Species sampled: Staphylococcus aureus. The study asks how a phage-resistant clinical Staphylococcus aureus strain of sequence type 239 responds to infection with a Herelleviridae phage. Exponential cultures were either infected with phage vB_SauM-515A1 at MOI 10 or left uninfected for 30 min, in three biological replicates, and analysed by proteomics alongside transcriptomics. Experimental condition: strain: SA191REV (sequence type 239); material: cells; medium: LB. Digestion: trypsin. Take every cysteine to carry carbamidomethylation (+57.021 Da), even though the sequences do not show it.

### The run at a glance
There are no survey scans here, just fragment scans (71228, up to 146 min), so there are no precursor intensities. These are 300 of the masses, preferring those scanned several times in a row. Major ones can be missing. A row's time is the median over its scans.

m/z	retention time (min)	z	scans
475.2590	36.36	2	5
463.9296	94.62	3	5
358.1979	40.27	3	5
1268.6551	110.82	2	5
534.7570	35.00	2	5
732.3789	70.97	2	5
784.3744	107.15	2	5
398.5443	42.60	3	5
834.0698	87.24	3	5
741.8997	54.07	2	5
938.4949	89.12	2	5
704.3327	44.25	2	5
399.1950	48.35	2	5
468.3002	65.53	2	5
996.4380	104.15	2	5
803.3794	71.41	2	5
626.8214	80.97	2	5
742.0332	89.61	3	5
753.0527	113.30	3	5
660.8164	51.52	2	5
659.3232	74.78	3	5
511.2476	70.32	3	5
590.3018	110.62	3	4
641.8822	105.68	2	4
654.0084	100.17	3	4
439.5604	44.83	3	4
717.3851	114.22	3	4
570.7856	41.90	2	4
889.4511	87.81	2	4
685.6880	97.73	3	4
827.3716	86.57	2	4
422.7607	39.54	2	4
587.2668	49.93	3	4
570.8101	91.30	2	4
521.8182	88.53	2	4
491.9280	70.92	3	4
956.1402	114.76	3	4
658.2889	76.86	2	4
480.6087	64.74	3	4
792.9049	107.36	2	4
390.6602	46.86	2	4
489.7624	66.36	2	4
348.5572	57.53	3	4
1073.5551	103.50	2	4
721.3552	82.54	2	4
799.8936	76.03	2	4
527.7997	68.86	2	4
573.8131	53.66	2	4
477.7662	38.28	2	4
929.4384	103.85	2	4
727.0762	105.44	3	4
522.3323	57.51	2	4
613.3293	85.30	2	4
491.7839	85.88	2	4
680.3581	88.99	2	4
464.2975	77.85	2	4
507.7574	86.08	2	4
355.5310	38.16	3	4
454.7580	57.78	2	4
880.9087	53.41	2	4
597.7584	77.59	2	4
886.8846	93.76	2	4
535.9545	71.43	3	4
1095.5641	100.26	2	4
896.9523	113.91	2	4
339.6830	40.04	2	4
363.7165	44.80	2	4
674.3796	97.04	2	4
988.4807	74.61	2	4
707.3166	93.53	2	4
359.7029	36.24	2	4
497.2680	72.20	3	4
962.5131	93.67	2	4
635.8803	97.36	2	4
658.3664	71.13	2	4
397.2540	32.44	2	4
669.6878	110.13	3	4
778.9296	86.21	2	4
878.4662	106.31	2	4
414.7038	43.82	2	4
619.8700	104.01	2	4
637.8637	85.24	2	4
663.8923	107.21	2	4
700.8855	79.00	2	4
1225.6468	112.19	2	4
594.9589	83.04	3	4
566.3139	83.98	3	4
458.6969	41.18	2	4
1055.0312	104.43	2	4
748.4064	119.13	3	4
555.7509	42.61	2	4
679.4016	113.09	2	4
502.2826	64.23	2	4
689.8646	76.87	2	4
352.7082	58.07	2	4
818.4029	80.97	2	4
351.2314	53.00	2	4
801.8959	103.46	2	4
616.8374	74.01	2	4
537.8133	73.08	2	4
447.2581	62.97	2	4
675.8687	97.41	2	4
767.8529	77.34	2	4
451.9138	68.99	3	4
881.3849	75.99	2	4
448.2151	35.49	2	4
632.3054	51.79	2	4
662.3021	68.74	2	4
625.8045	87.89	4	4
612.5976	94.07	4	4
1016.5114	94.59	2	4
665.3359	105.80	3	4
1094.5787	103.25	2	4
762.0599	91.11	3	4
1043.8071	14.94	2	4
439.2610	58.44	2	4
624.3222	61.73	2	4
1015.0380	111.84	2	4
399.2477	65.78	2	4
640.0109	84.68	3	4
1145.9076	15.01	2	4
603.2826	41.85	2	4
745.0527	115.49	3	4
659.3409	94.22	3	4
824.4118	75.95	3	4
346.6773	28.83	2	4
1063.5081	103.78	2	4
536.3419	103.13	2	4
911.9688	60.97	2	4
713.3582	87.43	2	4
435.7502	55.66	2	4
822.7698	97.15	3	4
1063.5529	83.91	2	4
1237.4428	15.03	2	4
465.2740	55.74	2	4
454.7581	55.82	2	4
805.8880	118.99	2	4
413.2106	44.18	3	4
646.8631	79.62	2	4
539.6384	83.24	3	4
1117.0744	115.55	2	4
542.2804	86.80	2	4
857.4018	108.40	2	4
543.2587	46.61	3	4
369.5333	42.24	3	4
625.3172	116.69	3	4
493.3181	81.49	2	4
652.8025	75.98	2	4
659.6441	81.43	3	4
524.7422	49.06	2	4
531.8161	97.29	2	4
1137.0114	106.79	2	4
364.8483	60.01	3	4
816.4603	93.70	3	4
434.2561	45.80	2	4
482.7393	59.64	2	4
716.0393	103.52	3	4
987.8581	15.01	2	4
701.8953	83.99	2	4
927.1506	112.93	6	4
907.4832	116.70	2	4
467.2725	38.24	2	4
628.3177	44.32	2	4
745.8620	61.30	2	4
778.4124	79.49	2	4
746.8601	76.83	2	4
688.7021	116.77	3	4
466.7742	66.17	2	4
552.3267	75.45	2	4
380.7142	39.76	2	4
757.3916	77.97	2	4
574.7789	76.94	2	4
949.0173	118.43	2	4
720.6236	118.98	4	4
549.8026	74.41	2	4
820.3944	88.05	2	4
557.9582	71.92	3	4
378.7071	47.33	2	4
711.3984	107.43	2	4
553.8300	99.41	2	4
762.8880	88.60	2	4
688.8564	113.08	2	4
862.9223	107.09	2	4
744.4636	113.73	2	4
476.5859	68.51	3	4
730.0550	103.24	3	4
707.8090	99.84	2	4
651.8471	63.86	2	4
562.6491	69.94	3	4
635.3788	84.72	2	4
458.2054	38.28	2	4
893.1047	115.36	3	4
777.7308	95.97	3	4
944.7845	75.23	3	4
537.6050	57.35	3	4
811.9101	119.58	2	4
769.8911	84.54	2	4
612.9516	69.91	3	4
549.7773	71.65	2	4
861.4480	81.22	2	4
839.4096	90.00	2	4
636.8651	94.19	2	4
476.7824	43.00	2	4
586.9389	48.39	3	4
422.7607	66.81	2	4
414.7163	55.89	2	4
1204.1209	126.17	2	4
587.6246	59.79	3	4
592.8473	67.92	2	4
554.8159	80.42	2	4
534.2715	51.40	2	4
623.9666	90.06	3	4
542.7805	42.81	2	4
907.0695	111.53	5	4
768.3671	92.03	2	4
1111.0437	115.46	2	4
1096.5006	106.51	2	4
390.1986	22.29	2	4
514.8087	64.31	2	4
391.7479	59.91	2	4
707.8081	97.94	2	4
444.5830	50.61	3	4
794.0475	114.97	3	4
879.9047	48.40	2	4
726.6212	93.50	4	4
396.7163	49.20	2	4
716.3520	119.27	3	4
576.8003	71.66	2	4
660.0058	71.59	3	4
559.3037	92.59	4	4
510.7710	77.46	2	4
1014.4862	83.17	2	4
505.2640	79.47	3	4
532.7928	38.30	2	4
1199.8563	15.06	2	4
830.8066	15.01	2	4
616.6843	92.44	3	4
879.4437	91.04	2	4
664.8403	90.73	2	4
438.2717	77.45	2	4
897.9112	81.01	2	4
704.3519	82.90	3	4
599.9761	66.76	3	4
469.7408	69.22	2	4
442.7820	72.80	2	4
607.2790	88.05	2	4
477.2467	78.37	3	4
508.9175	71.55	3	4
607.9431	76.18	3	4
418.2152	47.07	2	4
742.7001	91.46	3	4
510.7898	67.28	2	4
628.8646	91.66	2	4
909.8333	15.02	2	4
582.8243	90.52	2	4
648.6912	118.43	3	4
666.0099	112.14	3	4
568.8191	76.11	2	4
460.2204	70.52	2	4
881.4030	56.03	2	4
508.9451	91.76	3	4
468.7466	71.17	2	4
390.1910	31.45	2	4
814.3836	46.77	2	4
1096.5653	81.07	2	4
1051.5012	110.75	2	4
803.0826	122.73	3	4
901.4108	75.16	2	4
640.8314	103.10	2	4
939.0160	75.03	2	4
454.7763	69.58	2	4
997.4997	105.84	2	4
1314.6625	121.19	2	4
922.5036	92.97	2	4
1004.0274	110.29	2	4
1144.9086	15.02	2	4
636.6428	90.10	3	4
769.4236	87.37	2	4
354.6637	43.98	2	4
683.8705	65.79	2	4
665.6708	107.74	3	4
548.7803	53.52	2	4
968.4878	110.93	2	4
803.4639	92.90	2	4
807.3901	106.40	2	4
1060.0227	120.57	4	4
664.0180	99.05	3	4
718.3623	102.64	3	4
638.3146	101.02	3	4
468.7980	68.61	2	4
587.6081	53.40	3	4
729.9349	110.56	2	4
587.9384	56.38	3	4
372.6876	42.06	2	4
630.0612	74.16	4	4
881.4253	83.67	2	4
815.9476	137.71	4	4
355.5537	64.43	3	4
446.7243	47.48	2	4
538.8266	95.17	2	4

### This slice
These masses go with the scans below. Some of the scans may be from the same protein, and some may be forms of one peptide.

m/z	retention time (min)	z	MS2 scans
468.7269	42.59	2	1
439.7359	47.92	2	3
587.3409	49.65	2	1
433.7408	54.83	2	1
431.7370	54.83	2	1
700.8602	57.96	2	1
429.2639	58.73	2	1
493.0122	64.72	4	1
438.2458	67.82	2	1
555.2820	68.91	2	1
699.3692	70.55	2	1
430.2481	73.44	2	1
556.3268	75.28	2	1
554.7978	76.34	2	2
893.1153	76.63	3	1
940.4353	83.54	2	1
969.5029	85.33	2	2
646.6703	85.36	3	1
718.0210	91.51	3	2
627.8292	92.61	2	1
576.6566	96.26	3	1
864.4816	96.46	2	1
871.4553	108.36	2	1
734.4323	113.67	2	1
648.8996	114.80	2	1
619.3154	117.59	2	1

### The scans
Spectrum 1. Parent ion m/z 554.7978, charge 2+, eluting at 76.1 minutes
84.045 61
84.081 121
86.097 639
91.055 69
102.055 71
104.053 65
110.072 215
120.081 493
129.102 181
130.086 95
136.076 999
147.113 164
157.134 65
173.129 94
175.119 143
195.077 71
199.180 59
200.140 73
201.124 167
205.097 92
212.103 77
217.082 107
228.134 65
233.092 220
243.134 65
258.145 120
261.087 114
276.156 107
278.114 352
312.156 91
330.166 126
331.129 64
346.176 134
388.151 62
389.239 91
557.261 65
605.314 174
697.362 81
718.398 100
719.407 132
Sequence: YNIISEIEK (prob. 0.99)
Protein: Putative long chain fatty acid-CoA ligase VraA (bclA, A0A0D6GTD2)
Matched peaks:
147.113  y1
276.156  y2
389.239  y3
605.314  y5
718.398  y6
278.114  b2
129.102  y1-H2O
130.086  y1-NH3
258.145  y2-H2O
261.087  b2-NH3
173.129  int(IS-CO)
200.140  int(NI-CO)
201.124  int(IS)
217.082  int(SE)
228.134  int(NI)
243.134  int(EI)
312.156  int(ISE-H2O)
330.166  int(ISE)
84.045  imm. E-H2O
84.081  imm. K-NH3
86.097  imm. L/I
102.055  imm. E
136.076  imm. Y

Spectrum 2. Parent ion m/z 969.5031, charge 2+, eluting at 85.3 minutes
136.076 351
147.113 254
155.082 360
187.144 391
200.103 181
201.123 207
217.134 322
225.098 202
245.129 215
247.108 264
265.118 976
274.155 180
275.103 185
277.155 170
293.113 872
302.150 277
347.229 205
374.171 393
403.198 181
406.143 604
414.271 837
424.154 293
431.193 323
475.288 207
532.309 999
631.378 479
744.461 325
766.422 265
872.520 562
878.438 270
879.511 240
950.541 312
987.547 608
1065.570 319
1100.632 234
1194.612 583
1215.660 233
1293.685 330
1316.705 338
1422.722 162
Sequence: TIGPFEVEDALTNHPAVK (prob. 0.99)
Protein: Putative long chain fatty acid-CoA ligase VraA (bclA, A0A0D6GTD2)
Matched peaks:
147.113  y1
414.271  y4
766.422  y7
879.511  y8
950.541  y9
1065.570  y10
1194.612  y11
1293.685  y12
1422.722  y13
187.144  a2
302.150  int(GPF)
374.171  int(PFE)
431.193  int(GPFE)

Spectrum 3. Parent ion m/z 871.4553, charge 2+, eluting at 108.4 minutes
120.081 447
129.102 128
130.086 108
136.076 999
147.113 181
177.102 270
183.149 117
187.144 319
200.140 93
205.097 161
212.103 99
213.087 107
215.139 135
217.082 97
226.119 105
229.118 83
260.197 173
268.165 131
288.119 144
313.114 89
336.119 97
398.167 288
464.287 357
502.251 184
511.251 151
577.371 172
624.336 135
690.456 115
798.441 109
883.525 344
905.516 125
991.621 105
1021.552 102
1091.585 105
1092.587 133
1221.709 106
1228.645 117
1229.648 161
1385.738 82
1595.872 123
Sequence: DGYGQTESTLLIGFLK (prob. 0.99)
Protein: Putative long chain fatty acid-CoA ligase VraA (bclA, A0A0D6GTD2)
Matched peaks:
147.113  y1
260.197  y2
464.287  y4
577.371  y5
690.456  y6
991.621  y9
1221.709  y11
336.119  b3
129.102  y1-H2O
130.086  y1-NH3
177.102  int(GF-CO)
187.144  int(TL-CO)
205.097  int(GF)
215.139  int(TL)
217.082  int(ES)
120.081  imm. F
136.076  imm. Y

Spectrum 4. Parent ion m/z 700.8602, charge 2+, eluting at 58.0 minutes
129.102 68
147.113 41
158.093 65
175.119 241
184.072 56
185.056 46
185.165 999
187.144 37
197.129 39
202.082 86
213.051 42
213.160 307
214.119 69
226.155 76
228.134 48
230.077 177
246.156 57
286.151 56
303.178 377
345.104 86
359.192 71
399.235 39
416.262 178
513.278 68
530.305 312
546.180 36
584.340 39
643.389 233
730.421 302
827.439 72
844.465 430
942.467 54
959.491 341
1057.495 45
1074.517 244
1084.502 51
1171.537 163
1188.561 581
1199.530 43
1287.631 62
Sequence: IVNDDNSLNIGAR (prob. 0.99)
Protein: Probable dual-specificity RNA methyltransferase RlmN (rlmN, Q99UQ0)
Matched peaks:
175.119  y1
246.156  y2
303.178  y3
416.262  y4
530.305  y5
643.389  y6
730.421  y7
844.465  y8
959.491  y9
1074.517  y10
1188.561  y11
1287.631  y12
213.160  b2
158.093  y1-NH3
286.151  y3-NH3
399.235  y4-NH3
513.278  y5-NH3
827.439  y8-NH3
942.467  y9-NH3
1057.495  y10-NH3
1171.537  y11-NH3
185.165  a2
184.072  int(NS-H2O)
202.082  int(NS)
214.119  int(VN)
228.134  int(LN)
230.077  int(ND)
345.104  int(NDD)

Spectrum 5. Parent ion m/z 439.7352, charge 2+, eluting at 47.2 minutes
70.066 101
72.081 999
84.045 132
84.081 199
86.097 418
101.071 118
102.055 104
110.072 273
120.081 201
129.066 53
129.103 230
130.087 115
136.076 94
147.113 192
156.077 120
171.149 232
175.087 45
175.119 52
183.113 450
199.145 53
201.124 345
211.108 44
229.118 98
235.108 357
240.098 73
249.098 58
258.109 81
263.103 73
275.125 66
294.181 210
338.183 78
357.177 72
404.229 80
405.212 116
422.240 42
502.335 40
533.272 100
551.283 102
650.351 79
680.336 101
Sequence: EVVEQFK (prob. 0.99)
Protein: Putative long chain fatty acid-CoA ligase VraA (bclA, A0A0D6GTD2)
Matched peaks:
147.113  y1
294.181  y2
422.240  y3
551.283  y4
650.351  y5
229.118  b2
129.103  y1-H2O
130.087  y1-NH3
404.229  y3-H2O
405.212  y3-NH3
533.272  y4-H2O
211.108  b2-H2O
102.055  a1
201.124  a2
171.149  int(VV-CO)
199.145  int(VV)
240.098  int(EQ-H2O)
258.109  int(EQ)
357.177  int(VEQ)
72.081  imm. V
84.045  imm. E-H2O
84.081  imm. K-NH3
101.071  imm. Q
120.081  imm. F

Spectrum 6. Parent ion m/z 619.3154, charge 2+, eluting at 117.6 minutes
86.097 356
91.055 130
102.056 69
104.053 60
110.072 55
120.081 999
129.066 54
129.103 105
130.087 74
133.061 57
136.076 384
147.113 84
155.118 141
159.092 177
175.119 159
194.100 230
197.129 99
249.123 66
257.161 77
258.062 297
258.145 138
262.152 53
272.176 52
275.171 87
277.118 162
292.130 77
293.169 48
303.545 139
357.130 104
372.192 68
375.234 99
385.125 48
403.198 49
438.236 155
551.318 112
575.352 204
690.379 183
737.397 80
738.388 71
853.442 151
Sequence: [Gln->pyro-Glu]-QIFEWLYQK (prob. 0.99)
Protein: Probable dual-specificity RNA methyltransferase RlmN (rlmN, Q99UQ0)
Matched peaks:
147.113  y1
275.171  y2
438.236  y3
551.318  y4
737.397  y5
372.192  b3
129.103  y1-H2O
130.087  y1-NH3
257.161  y2-H2O
258.145  y2-NH3
197.129  a2
249.123  int(FE-CO)
277.118  int(FE)
292.130  int(YQ)
86.097  imm. L/I
102.056  imm. E
120.081  imm. F
136.076  imm. Y
159.092  imm. W

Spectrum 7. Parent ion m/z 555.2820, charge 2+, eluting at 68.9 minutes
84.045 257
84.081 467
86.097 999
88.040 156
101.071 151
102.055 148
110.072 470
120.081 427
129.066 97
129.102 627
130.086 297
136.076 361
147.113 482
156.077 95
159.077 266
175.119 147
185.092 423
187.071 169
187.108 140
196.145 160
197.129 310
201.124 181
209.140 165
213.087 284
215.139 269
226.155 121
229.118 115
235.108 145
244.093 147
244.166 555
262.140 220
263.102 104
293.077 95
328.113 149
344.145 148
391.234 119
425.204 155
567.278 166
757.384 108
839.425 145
Sequence: QLDLDVYDK isolated at M+1 (prob. 0.55)
Protein: Arginase (arg, P60087), if the peptide is right
Matched peaks:
147.113  y1
262.140  y2
425.204  y3
129.102  y1-H2O
130.086  y1-NH3
567.278  b5-H2O
101.071  a1
344.145  int(DLD)
84.045  imm. Q-NH3
84.081  imm. K-NH3
86.097  imm. L/I
88.040  imm. D
136.076  imm. Y

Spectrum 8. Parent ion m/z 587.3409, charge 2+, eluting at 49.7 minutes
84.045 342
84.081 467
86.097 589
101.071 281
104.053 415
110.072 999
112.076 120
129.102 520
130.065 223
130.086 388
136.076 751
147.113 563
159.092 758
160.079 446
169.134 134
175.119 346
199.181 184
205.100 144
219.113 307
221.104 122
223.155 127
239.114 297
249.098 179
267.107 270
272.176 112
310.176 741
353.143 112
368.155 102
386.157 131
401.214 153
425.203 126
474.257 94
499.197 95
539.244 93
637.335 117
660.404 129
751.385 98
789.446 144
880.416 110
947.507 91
Sequence: LIPVNHVPER (prob. 0.75)
Protein: Probable dual-specificity RNA methyltransferase RlmN (rlmN, Q99UQ0), if the peptide is right
Matched peaks:
175.119  y1
401.214  y3
751.385  y6
947.507  y8
474.257  y8(2+)
199.181  a2
84.045  imm. E-H2O
86.097  imm. L/I
110.072  imm. H

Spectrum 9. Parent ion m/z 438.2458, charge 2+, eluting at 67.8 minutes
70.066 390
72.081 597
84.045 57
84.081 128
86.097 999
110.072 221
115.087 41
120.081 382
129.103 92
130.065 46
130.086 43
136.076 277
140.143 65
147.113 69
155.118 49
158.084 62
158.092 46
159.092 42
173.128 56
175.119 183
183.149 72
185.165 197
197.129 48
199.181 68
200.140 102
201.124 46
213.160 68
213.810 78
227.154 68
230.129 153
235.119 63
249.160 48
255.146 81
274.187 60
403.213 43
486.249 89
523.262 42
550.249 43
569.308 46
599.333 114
Sequence: VLIM[Oxidation]MPR (prob. 0.95)
Protein: Putative long chain fatty acid-CoA ligase VraA (bclA, A0A0D6GTD2)
Matched peaks:
175.119  y1
403.213  y3
550.249  y4
213.160  b2
158.092  y1-NH3
255.146  y2-NH3
486.249  y4-CH4SO
599.333  y5-CH4SO
185.165  a2
70.066  imm. P
72.081  imm. V
86.097  imm. L/I

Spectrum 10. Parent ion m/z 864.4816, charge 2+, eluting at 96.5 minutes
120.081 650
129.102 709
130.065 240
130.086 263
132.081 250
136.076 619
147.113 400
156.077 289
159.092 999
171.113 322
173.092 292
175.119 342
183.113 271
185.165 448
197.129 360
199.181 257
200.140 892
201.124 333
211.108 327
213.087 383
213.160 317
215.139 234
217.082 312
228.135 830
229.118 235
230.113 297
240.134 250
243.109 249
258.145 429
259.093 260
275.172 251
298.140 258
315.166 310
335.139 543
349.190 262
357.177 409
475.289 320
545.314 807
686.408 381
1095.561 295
Sequence: NLEAGEIVSQVLTVQK (prob. 0.90)
Protein: Probable dual-specificity RNA methyltransferase RlmN (rlmN, Q99UQ0)
Matched peaks:
147.113  y1
275.172  y2
475.289  y4
228.135  b2
357.177  b3
129.102  y1-H2O
130.086  y1-NH3
258.145  y2-NH3
211.108  b2-NH3
200.140  a2
315.166  int(VSQ)

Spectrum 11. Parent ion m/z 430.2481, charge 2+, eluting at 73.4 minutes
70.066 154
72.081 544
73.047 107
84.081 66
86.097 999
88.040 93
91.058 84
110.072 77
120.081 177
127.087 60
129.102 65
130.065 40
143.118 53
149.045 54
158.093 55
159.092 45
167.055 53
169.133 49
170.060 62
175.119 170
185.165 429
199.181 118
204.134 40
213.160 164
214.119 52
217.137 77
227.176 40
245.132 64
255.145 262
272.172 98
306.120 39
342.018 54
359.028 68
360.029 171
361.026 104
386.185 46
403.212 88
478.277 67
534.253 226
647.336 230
Against scan 9, the neutral mass is about 16.00 Da lighter. Recurring here: that scan's b2, y1 and y3. Shifted by that mass: scan 9's y4 to 534.253.
Sequence: VLIMMPR (prob. 0.99)
Protein: Putative long chain fatty acid-CoA ligase VraA (bclA, A0A0D6GTD2)
Matched peaks:
175.119  y1
272.172  y2
403.212  y3
534.253  y4
647.336  y5
213.160  b2
158.093  y1-NH3
255.145  y2-NH3
386.185  y3-NH3
185.165  a2
199.181  int(LI-CO)
217.137  int(IM-CO)
227.176  int(LI)
245.132  int(IM)
70.066  imm. P
72.081  imm. V
86.097  imm. L/I

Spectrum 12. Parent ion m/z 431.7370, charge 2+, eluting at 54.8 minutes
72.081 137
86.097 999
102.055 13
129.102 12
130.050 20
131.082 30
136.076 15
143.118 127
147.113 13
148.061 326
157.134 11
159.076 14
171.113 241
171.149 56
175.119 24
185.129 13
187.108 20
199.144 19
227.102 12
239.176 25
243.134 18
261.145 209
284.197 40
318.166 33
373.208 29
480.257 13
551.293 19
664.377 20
Sequence: SALFAPEK (prob. 0.90)
Protein: Putative long chain fatty acid-CoA ligase VraA (bclA, A0A0D6GTD2)
Matched peaks:
147.113  y1
373.208  y3
159.076  b2
129.102  y1-H2O
131.082  a2
157.134  int(AL-CO)
185.129  int(AL)
227.102  int(PE)
86.097  imm. L/I
102.055  imm. E

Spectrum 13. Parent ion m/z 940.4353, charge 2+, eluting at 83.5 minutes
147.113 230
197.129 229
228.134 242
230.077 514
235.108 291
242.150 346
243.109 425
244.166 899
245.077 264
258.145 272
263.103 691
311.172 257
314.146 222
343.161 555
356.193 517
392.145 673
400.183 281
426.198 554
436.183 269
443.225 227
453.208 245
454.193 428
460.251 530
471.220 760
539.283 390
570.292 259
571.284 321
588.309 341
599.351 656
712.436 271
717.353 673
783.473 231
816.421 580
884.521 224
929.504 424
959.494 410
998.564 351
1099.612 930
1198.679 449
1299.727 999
Sequence: FDEMQNWLVEQGQQK (prob. 0.99)
Protein: Probable dual-specificity RNA methyltransferase RlmN (rlmN, Q99UQ0)
Matched peaks:
147.113  y1
460.251  y4
588.309  y5
717.353  y6
816.421  y7
929.504  y8
263.103  b2
392.145  b3
258.145  y2-NH3
443.225  y4-NH3
571.284  y5-NH3
235.108  a2
314.146  int(QGQ)

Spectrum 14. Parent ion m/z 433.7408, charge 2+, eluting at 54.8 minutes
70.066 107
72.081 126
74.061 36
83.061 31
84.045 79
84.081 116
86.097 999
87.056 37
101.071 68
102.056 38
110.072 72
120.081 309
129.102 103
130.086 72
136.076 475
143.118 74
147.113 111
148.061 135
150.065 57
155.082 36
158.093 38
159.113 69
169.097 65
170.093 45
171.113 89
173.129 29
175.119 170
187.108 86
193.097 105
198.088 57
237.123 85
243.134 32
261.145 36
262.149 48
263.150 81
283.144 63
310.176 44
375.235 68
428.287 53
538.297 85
Sequence: QSIYSLR (prob. 0.95)
Protein: Probable dual-specificity RNA methyltransferase RlmN (rlmN, Q99UQ0)
Matched peaks:
175.119  y1
375.235  y3
538.297  y4
158.093  y1-NH3
261.145  y4-NH3(2+)
198.088  b2-H2O
101.071  a1
84.045  imm. Q-NH3
86.097  imm. L/I
136.076  imm. Y

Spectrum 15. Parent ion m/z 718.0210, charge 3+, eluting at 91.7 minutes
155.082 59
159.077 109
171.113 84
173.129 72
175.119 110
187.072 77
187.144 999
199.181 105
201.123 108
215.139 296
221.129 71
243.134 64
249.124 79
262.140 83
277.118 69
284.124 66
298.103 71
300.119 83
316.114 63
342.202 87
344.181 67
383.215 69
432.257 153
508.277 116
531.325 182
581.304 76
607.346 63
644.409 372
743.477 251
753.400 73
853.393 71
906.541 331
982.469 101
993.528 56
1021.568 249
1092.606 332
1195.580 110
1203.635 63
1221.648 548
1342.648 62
Sequence: VTFEYGLFGGVNDQLEHAR (prob. 0.90)
Protein: Probable dual-specificity RNA methyltransferase RlmN (rlmN, Q99UQ0)
Matched peaks:
175.119  y1
383.215  y3
753.400  y6
982.469  y8
1195.580  y11
1342.648  y12
201.123  b2
173.129  a2
Further peaks fit a co-eluting peptide: TIEADYVLVTVGR (2+), giving b2 215.139, b3 344.181, y4 432.257, y5 531.325, y6 644.409, y7 743.477, y8 906.541, y9 1021.568, y10 1092.606, y11 1221.648

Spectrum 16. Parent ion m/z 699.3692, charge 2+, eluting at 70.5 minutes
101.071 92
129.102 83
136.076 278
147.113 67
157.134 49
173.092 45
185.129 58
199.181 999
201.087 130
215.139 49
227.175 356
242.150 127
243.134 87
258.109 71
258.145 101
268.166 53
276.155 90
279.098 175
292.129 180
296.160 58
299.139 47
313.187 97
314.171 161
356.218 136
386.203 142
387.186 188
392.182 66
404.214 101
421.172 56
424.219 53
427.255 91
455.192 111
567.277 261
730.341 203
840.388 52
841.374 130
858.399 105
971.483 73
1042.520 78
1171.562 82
Sequence: LIEAIQYYQEK (prob. 0.99)
Protein: Probable dual-specificity RNA methyltransferase RlmN (rlmN, Q99UQ0)
Matched peaks:
147.113  y1
276.155  y2
404.214  y3
567.277  y4
730.341  y5
858.399  y6
971.483  y7
1042.520  y8
1171.562  y9
227.175  b2
356.218  b3
427.255  b4
129.102  y1-H2O
258.145  y2-H2O
386.203  y3-H2O
387.186  y3-NH3
840.388  y6-H2O
841.374  y6-NH3
199.181  a2
157.134  int(AI-CO)
173.092  int(EA-CO)
185.129  int(AI)
201.087  int(EA)
215.139  int(IE-CO)
242.150  int(IQ)
243.134  int(IE)
258.109  int(QE)
292.129  int(QY)
296.160  int(IEA-H2O)
313.187  int(AIQ)
314.171  int(IEA)
421.172  int(YQE)
455.192  int(QYY)
101.071  imm. Q
136.076  imm. Y

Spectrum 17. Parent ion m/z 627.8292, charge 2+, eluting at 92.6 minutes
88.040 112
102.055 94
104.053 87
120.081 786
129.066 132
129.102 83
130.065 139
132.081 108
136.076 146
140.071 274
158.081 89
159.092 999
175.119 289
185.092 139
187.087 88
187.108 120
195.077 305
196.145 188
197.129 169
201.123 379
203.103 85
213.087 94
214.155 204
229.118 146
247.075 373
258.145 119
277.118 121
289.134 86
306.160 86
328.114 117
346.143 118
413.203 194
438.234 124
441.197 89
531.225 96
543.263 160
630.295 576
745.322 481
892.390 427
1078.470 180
Sequence: QIFEWLYQK (prob. 0.60)
Protein: Probable dual-specificity RNA methyltransferase RlmN (rlmN, Q99UQ0), if the peptide is right
Matched peaks:
438.234  y3
129.102  y1-H2O
258.145  y2-NH3
214.155  a2
102.055  imm. E
120.081  imm. F
136.076  imm. Y
159.092  imm. W
Further peaks fit a co-eluting peptide: ETDIMDVWFDSGSSHR (3+), giving y1 175.119, y5 543.263, y6 630.295, y7 745.322, y8 892.390, y9 1078.470

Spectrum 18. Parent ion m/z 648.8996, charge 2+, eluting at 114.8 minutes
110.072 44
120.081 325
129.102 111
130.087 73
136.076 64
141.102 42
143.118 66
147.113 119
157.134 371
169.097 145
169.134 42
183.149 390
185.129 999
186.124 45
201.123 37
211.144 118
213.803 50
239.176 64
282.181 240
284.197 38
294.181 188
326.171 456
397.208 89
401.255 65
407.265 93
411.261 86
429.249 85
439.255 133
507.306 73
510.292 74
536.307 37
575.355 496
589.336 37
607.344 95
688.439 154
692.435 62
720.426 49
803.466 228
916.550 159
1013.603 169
Sequence: IAVPLDLPALFK (prob. 0.99)
Protein: Putative long chain fatty acid-CoA ligase VraA (bclA, A0A0D6GTD2)
Matched peaks:
147.113  y1
294.181  y2
407.265  y3
575.355  y5
688.439  y6
803.466  y7
916.550  y8
1013.603  y9
507.306  y9(2+)
185.129  b2
284.197  b3
129.102  y1-H2O
130.087  y1-NH3
157.134  a2
141.102  int(PA-CO)
169.097  int(PA)
183.149  int(PL-CO)
211.144  int(PL)
282.181  int(LPA)
326.171  int(PLD)
397.208  int(DLPA)
429.249  int(PALF)
439.255  int(PLDL)
536.307  int(PLDLP)
607.344  int(PLDLPA)
120.081  imm. F

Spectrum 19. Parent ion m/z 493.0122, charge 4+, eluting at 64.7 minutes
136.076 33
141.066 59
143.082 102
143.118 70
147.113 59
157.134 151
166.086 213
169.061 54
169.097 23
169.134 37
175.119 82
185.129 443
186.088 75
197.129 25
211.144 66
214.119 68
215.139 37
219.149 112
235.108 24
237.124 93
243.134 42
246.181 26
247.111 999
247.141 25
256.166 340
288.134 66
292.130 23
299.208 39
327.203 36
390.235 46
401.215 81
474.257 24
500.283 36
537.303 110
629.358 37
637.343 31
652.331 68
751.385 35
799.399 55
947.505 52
Sequence: GLNCHVNLIPVNHVPER isolated at M+1 (prob. 0.90)
Protein: Probable dual-specificity RNA methyltransferase RlmN (rlmN, Q99UQ0)
Matched peaks:
175.119  y1
401.215  y3
500.283  y4
637.343  y5
751.385  y6
947.505  y8
474.257  y8(2+)
143.118  a2

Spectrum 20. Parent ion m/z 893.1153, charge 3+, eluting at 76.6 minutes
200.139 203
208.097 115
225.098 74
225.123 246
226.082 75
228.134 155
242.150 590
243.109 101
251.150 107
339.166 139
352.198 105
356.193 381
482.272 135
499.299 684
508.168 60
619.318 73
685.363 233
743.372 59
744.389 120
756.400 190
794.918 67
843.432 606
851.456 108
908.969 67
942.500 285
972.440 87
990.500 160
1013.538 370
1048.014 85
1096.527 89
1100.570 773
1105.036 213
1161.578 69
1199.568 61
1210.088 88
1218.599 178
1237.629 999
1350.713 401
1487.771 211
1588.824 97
Sequence: LQNLNDYDLTHLHSAVSAGEPLNR (prob. 0.99)
Protein: Putative long chain fatty acid-CoA ligase VraA (bclA, A0A0D6GTD2)
Matched peaks:
499.299  y4
685.363  y6
756.400  y7
843.432  y8
942.500  y9
1013.538  y10
1100.570  y11
1237.629  y12
619.318  y12(2+)
1350.713  y13
1487.771  y14
744.389  y14(2+)
1588.824  y15
794.918  y15(2+)
851.456  y16(2+)
908.969  y17(2+)
990.500  y18(2+)
1048.014  y19(2+)
1105.036  y20(2+)
1161.578  y21(2+)
1218.599  y22(2+)
242.150  b2
356.193  b3
482.272  y4-NH3
1096.527  y20-NH3(2+)
1210.088  y22-NH3(2+)
225.123  b2-NH3
339.166  b3-NH3
200.139  int(NL-CO)
225.098  int(HS)
228.134  int(NL)
243.109  int(QN)
251.150  int(HL)
352.198  int(LTH)
508.168  int(NDYD)

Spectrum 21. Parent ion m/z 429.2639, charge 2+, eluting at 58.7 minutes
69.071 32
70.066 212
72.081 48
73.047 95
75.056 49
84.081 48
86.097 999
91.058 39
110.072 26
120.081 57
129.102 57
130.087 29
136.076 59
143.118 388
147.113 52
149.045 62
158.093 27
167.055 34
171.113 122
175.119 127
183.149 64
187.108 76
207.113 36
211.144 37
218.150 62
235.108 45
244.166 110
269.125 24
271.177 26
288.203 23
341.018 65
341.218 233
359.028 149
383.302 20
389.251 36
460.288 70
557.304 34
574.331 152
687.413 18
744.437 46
Sequence: LGINATIR (prob. 0.99)
Protein: Probable dual-specificity RNA methyltransferase RlmN (rlmN, Q99UQ0)
Matched peaks:
175.119  y1
288.203  y2
389.251  y3
460.288  y4
574.331  y5
687.413  y6
744.437  y7
171.113  b2
158.093  y1-NH3
271.177  y2-NH3
557.304  y5-NH3
143.118  a2
86.097  imm. L/I

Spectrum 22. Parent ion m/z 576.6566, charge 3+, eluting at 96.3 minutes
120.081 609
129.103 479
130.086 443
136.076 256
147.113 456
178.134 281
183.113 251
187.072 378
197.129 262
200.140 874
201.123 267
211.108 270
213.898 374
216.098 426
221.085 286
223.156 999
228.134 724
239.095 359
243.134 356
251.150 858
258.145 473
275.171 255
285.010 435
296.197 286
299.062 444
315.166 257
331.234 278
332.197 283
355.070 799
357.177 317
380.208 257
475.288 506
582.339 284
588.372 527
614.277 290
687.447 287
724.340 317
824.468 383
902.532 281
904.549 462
The same neutral mass as scan 10, in a different charge state and at about the same time. The peaks in common include scan 10's b2, b3, y1, y2 and y4.
Sequence: NLEAGEIVSQVLTVQK (prob. 0.99)
Protein: Probable dual-specificity RNA methyltransferase RlmN (rlmN, Q99UQ0)
Matched peaks:
147.113  y1
275.171  y2
475.288  y4
588.372  y5
687.447  y6
902.532  y8
228.134  b2
357.177  b3
614.277  b6
129.103  y1-H2O
130.086  y1-NH3
258.145  y2-NH3
211.108  b2-NH3
200.140  a2
315.166  int(VSQ)

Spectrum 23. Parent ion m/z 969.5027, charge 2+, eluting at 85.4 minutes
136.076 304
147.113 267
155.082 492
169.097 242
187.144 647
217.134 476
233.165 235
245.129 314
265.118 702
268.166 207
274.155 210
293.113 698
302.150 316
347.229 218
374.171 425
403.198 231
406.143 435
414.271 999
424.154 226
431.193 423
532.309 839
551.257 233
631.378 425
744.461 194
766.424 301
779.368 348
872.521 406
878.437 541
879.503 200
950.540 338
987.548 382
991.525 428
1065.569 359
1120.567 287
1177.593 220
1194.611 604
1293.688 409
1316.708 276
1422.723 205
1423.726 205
Same precursor as scan 2 and at about the same time. The peaks in common include scan 2's y4, y7, y8, y9, y10, y11, y12 and y13.
Sequence: TIGPFEVEDALTNHPAVK (prob. 0.99)
Protein: Putative long chain fatty acid-CoA ligase VraA (bclA, A0A0D6GTD2)
Matched peaks:
147.113  y1
414.271  y4
766.424  y7
879.503  y8
950.540  y9
1065.569  y10
1194.611  y11
1293.688  y12
1422.723  y13
1177.593  y11-NH3
187.144  a2
268.166  int(IGP)
302.150  int(GPF)
374.171  int(PFE)
431.193  int(GPFE)
1423.726  y13 iso1

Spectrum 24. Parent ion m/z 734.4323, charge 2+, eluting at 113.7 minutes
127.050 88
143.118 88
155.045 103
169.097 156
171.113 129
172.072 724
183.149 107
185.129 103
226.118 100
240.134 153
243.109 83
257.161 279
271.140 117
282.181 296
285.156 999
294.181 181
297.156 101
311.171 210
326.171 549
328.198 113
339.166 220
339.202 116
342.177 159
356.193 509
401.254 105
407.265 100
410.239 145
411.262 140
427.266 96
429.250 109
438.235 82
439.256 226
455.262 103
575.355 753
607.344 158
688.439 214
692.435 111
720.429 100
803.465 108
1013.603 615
Relative to scan 18, this peptide measures about 171.07 Da heavier. Recurring here: scan 18's y2, y3, y5, y6, y7 and y9. Moved by the same mass: scan 18's b2 to 356.193 (b4 here), b3 to 455.262 (b5 here).
Sequence: GNIAVPLDLPALFK (prob. 0.99)
Protein: Putative long chain fatty acid-CoA ligase VraA (bclA, A0A0D6GTD2)
Matched peaks:
294.181  y2
407.265  y3
575.355  y5
688.439  y6
803.465  y7
1013.603  y9
172.072  b2
285.156  b3
356.193  b4
455.262  b5
155.045  b2-NH3
339.166  b4-NH3
438.235  b5-NH3
257.161  a3
328.198  a4
427.266  a5
143.118  int(AV-CO)
169.097  int(PA)
171.113  int(AV)
185.129  int(IA)
282.181  int(LPA)
326.171  int(PLD)
429.250  int(PALF)
439.256  int(PLDL)
607.344  int(PLDLPA)

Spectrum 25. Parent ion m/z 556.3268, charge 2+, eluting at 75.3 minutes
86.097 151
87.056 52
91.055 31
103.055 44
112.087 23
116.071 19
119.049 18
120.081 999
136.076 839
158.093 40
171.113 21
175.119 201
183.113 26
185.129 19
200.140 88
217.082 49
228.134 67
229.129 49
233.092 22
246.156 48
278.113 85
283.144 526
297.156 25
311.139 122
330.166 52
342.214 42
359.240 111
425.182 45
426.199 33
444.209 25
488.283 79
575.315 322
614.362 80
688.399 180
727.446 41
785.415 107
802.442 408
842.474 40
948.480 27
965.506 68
Sequence: LGVDLGPTAIR (prob. 0.90)
Protein: Arginase (arg, P60087)
Matched peaks:
175.119  y1
359.240  y3
614.362  y6
727.446  y7
842.474  y8
171.113  b2
158.093  y1-NH3
342.214  y3-NH3
86.097  imm. L/I
112.087  imm. R-NH3
Further peaks fit a co-eluting peptide: FYNLSEIAR (2+), giving y2 246.156, b2 311.139, b3 425.182, y4 488.283, y5 575.315, y6 688.399, y7 802.442, y8 965.506

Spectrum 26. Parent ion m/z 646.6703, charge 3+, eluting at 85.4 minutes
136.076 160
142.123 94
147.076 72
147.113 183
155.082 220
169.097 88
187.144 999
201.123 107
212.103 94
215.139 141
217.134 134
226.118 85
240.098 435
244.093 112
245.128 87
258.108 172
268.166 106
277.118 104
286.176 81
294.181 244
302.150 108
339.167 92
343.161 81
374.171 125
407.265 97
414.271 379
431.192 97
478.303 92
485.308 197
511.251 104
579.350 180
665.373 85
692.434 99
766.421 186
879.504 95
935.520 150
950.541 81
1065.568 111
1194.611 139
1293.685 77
The same neutral mass as scan 23, in a different charge state and at about the same time. The peaks in common include scan 23's y1, y4, y7, y8, y9, y10, y11 and y12.
Sequence: TIGPFEVEDALTNHPAVK (prob. 0.99)
Protein: Putative long chain fatty acid-CoA ligase VraA (bclA, A0A0D6GTD2)
Matched peaks:
147.113  y1
414.271  y4
665.373  y6
766.421  y7
879.504  y8
950.541  y9
1065.568  y10
1194.611  y11
1293.685  y12
215.139  b2
187.144  a2
268.166  int(IGP)
286.176  int(ALT)
302.150  int(GPF)
374.171  int(PFE)
431.192  int(GPFE)

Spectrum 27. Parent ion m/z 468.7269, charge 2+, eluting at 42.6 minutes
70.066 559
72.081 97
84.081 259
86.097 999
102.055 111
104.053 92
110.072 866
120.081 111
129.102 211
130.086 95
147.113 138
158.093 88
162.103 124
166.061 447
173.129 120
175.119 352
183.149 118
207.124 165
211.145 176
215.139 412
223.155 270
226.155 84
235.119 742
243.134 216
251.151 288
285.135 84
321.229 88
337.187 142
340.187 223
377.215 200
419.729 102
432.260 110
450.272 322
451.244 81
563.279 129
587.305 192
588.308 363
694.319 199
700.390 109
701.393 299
Sequence: LEMADTTR (prob. 0.99)
Protein: Putative long chain fatty acid-CoA ligase VraA (bclA, A0A0D6GTD2)
Matched peaks:
175.119  y1
377.215  y3
563.279  y5
694.319  y6
243.134  b2
158.093  y1-NH3
215.139  a2
86.097  imm. L/I
102.055  imm. E
104.053  imm. M

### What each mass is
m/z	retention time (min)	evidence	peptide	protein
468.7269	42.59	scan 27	LEMADTTR	bclA
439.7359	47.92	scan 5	EVVEQFK	bclA
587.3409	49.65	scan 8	LIPVNHVPER (uncertain)	rlmN, if the peptide is right
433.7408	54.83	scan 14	QSIYSLR	rlmN
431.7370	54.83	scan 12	SALFAPEK	bclA
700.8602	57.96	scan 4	IVNDDNSLNIGAR	rlmN
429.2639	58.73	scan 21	LGINATIR	rlmN
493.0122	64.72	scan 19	GLNCHVNLIPVNHVPER isolated at M+1	rlmN
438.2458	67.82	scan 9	VLIM[Oxidation]MPR	bclA
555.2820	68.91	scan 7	QLDLDVYDK isolated at M+1 (uncertain)	arg, if the peptide is right
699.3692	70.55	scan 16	LIEAIQYYQEK	rlmN
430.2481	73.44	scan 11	VLIMMPR	bclA
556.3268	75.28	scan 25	LGVDLGPTAIR	arg
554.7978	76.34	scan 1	YNIISEIEK	bclA
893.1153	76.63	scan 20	LQNLNDYDLTHLHSAVSAGEPLNR	bclA
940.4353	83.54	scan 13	FDEMQNWLVEQGQQK	rlmN
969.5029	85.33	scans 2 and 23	TIGPFEVEDALTNHPAVK	bclA
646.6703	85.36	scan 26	TIGPFEVEDALTNHPAVK	bclA
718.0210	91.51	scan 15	VTFEYGLFGGVNDQLEHAR	rlmN
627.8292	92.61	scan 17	QIFEWLYQK (uncertain)	rlmN, if the peptide is right
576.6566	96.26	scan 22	NLEAGEIVSQVLTVQK	rlmN
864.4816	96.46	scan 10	NLEAGEIVSQVLTVQK	rlmN
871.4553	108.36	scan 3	DGYGQTESTLLIGFLK	bclA
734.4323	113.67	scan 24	GNIAVPLDLPALFK	bclA
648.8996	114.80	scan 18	IAVPLDLPALFK	bclA
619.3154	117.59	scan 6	[Gln->pyro-Glu]-QIFEWLYQK	rlmN

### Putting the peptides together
- Scans 1, 2, 3, 5, 9, 11, 12, 18, 20, 23, 24, 26 and 27: 10 peptides of Putative long chain fatty acid-CoA ligase VraA (bclA, A0A0D6GTD2). These scans cover residues 11-27, 76-82, 169-176, 285-315, 324-339, 373-386 and 434-451 of its 539 residues.
- Scans 4, 6, 10, 13, 14, 15, 16, 19, 21 and 22: 9 peptides of Probable dual-specificity RNA methyltransferase RlmN (rlmN, Q99UQ0). These scans cover residues 19-40, 45-53, 144-159, 192-204, 256-266, 271-289, 297-313 and 333-340 of its 364 residues. Scans 8 and 17 may belong here too.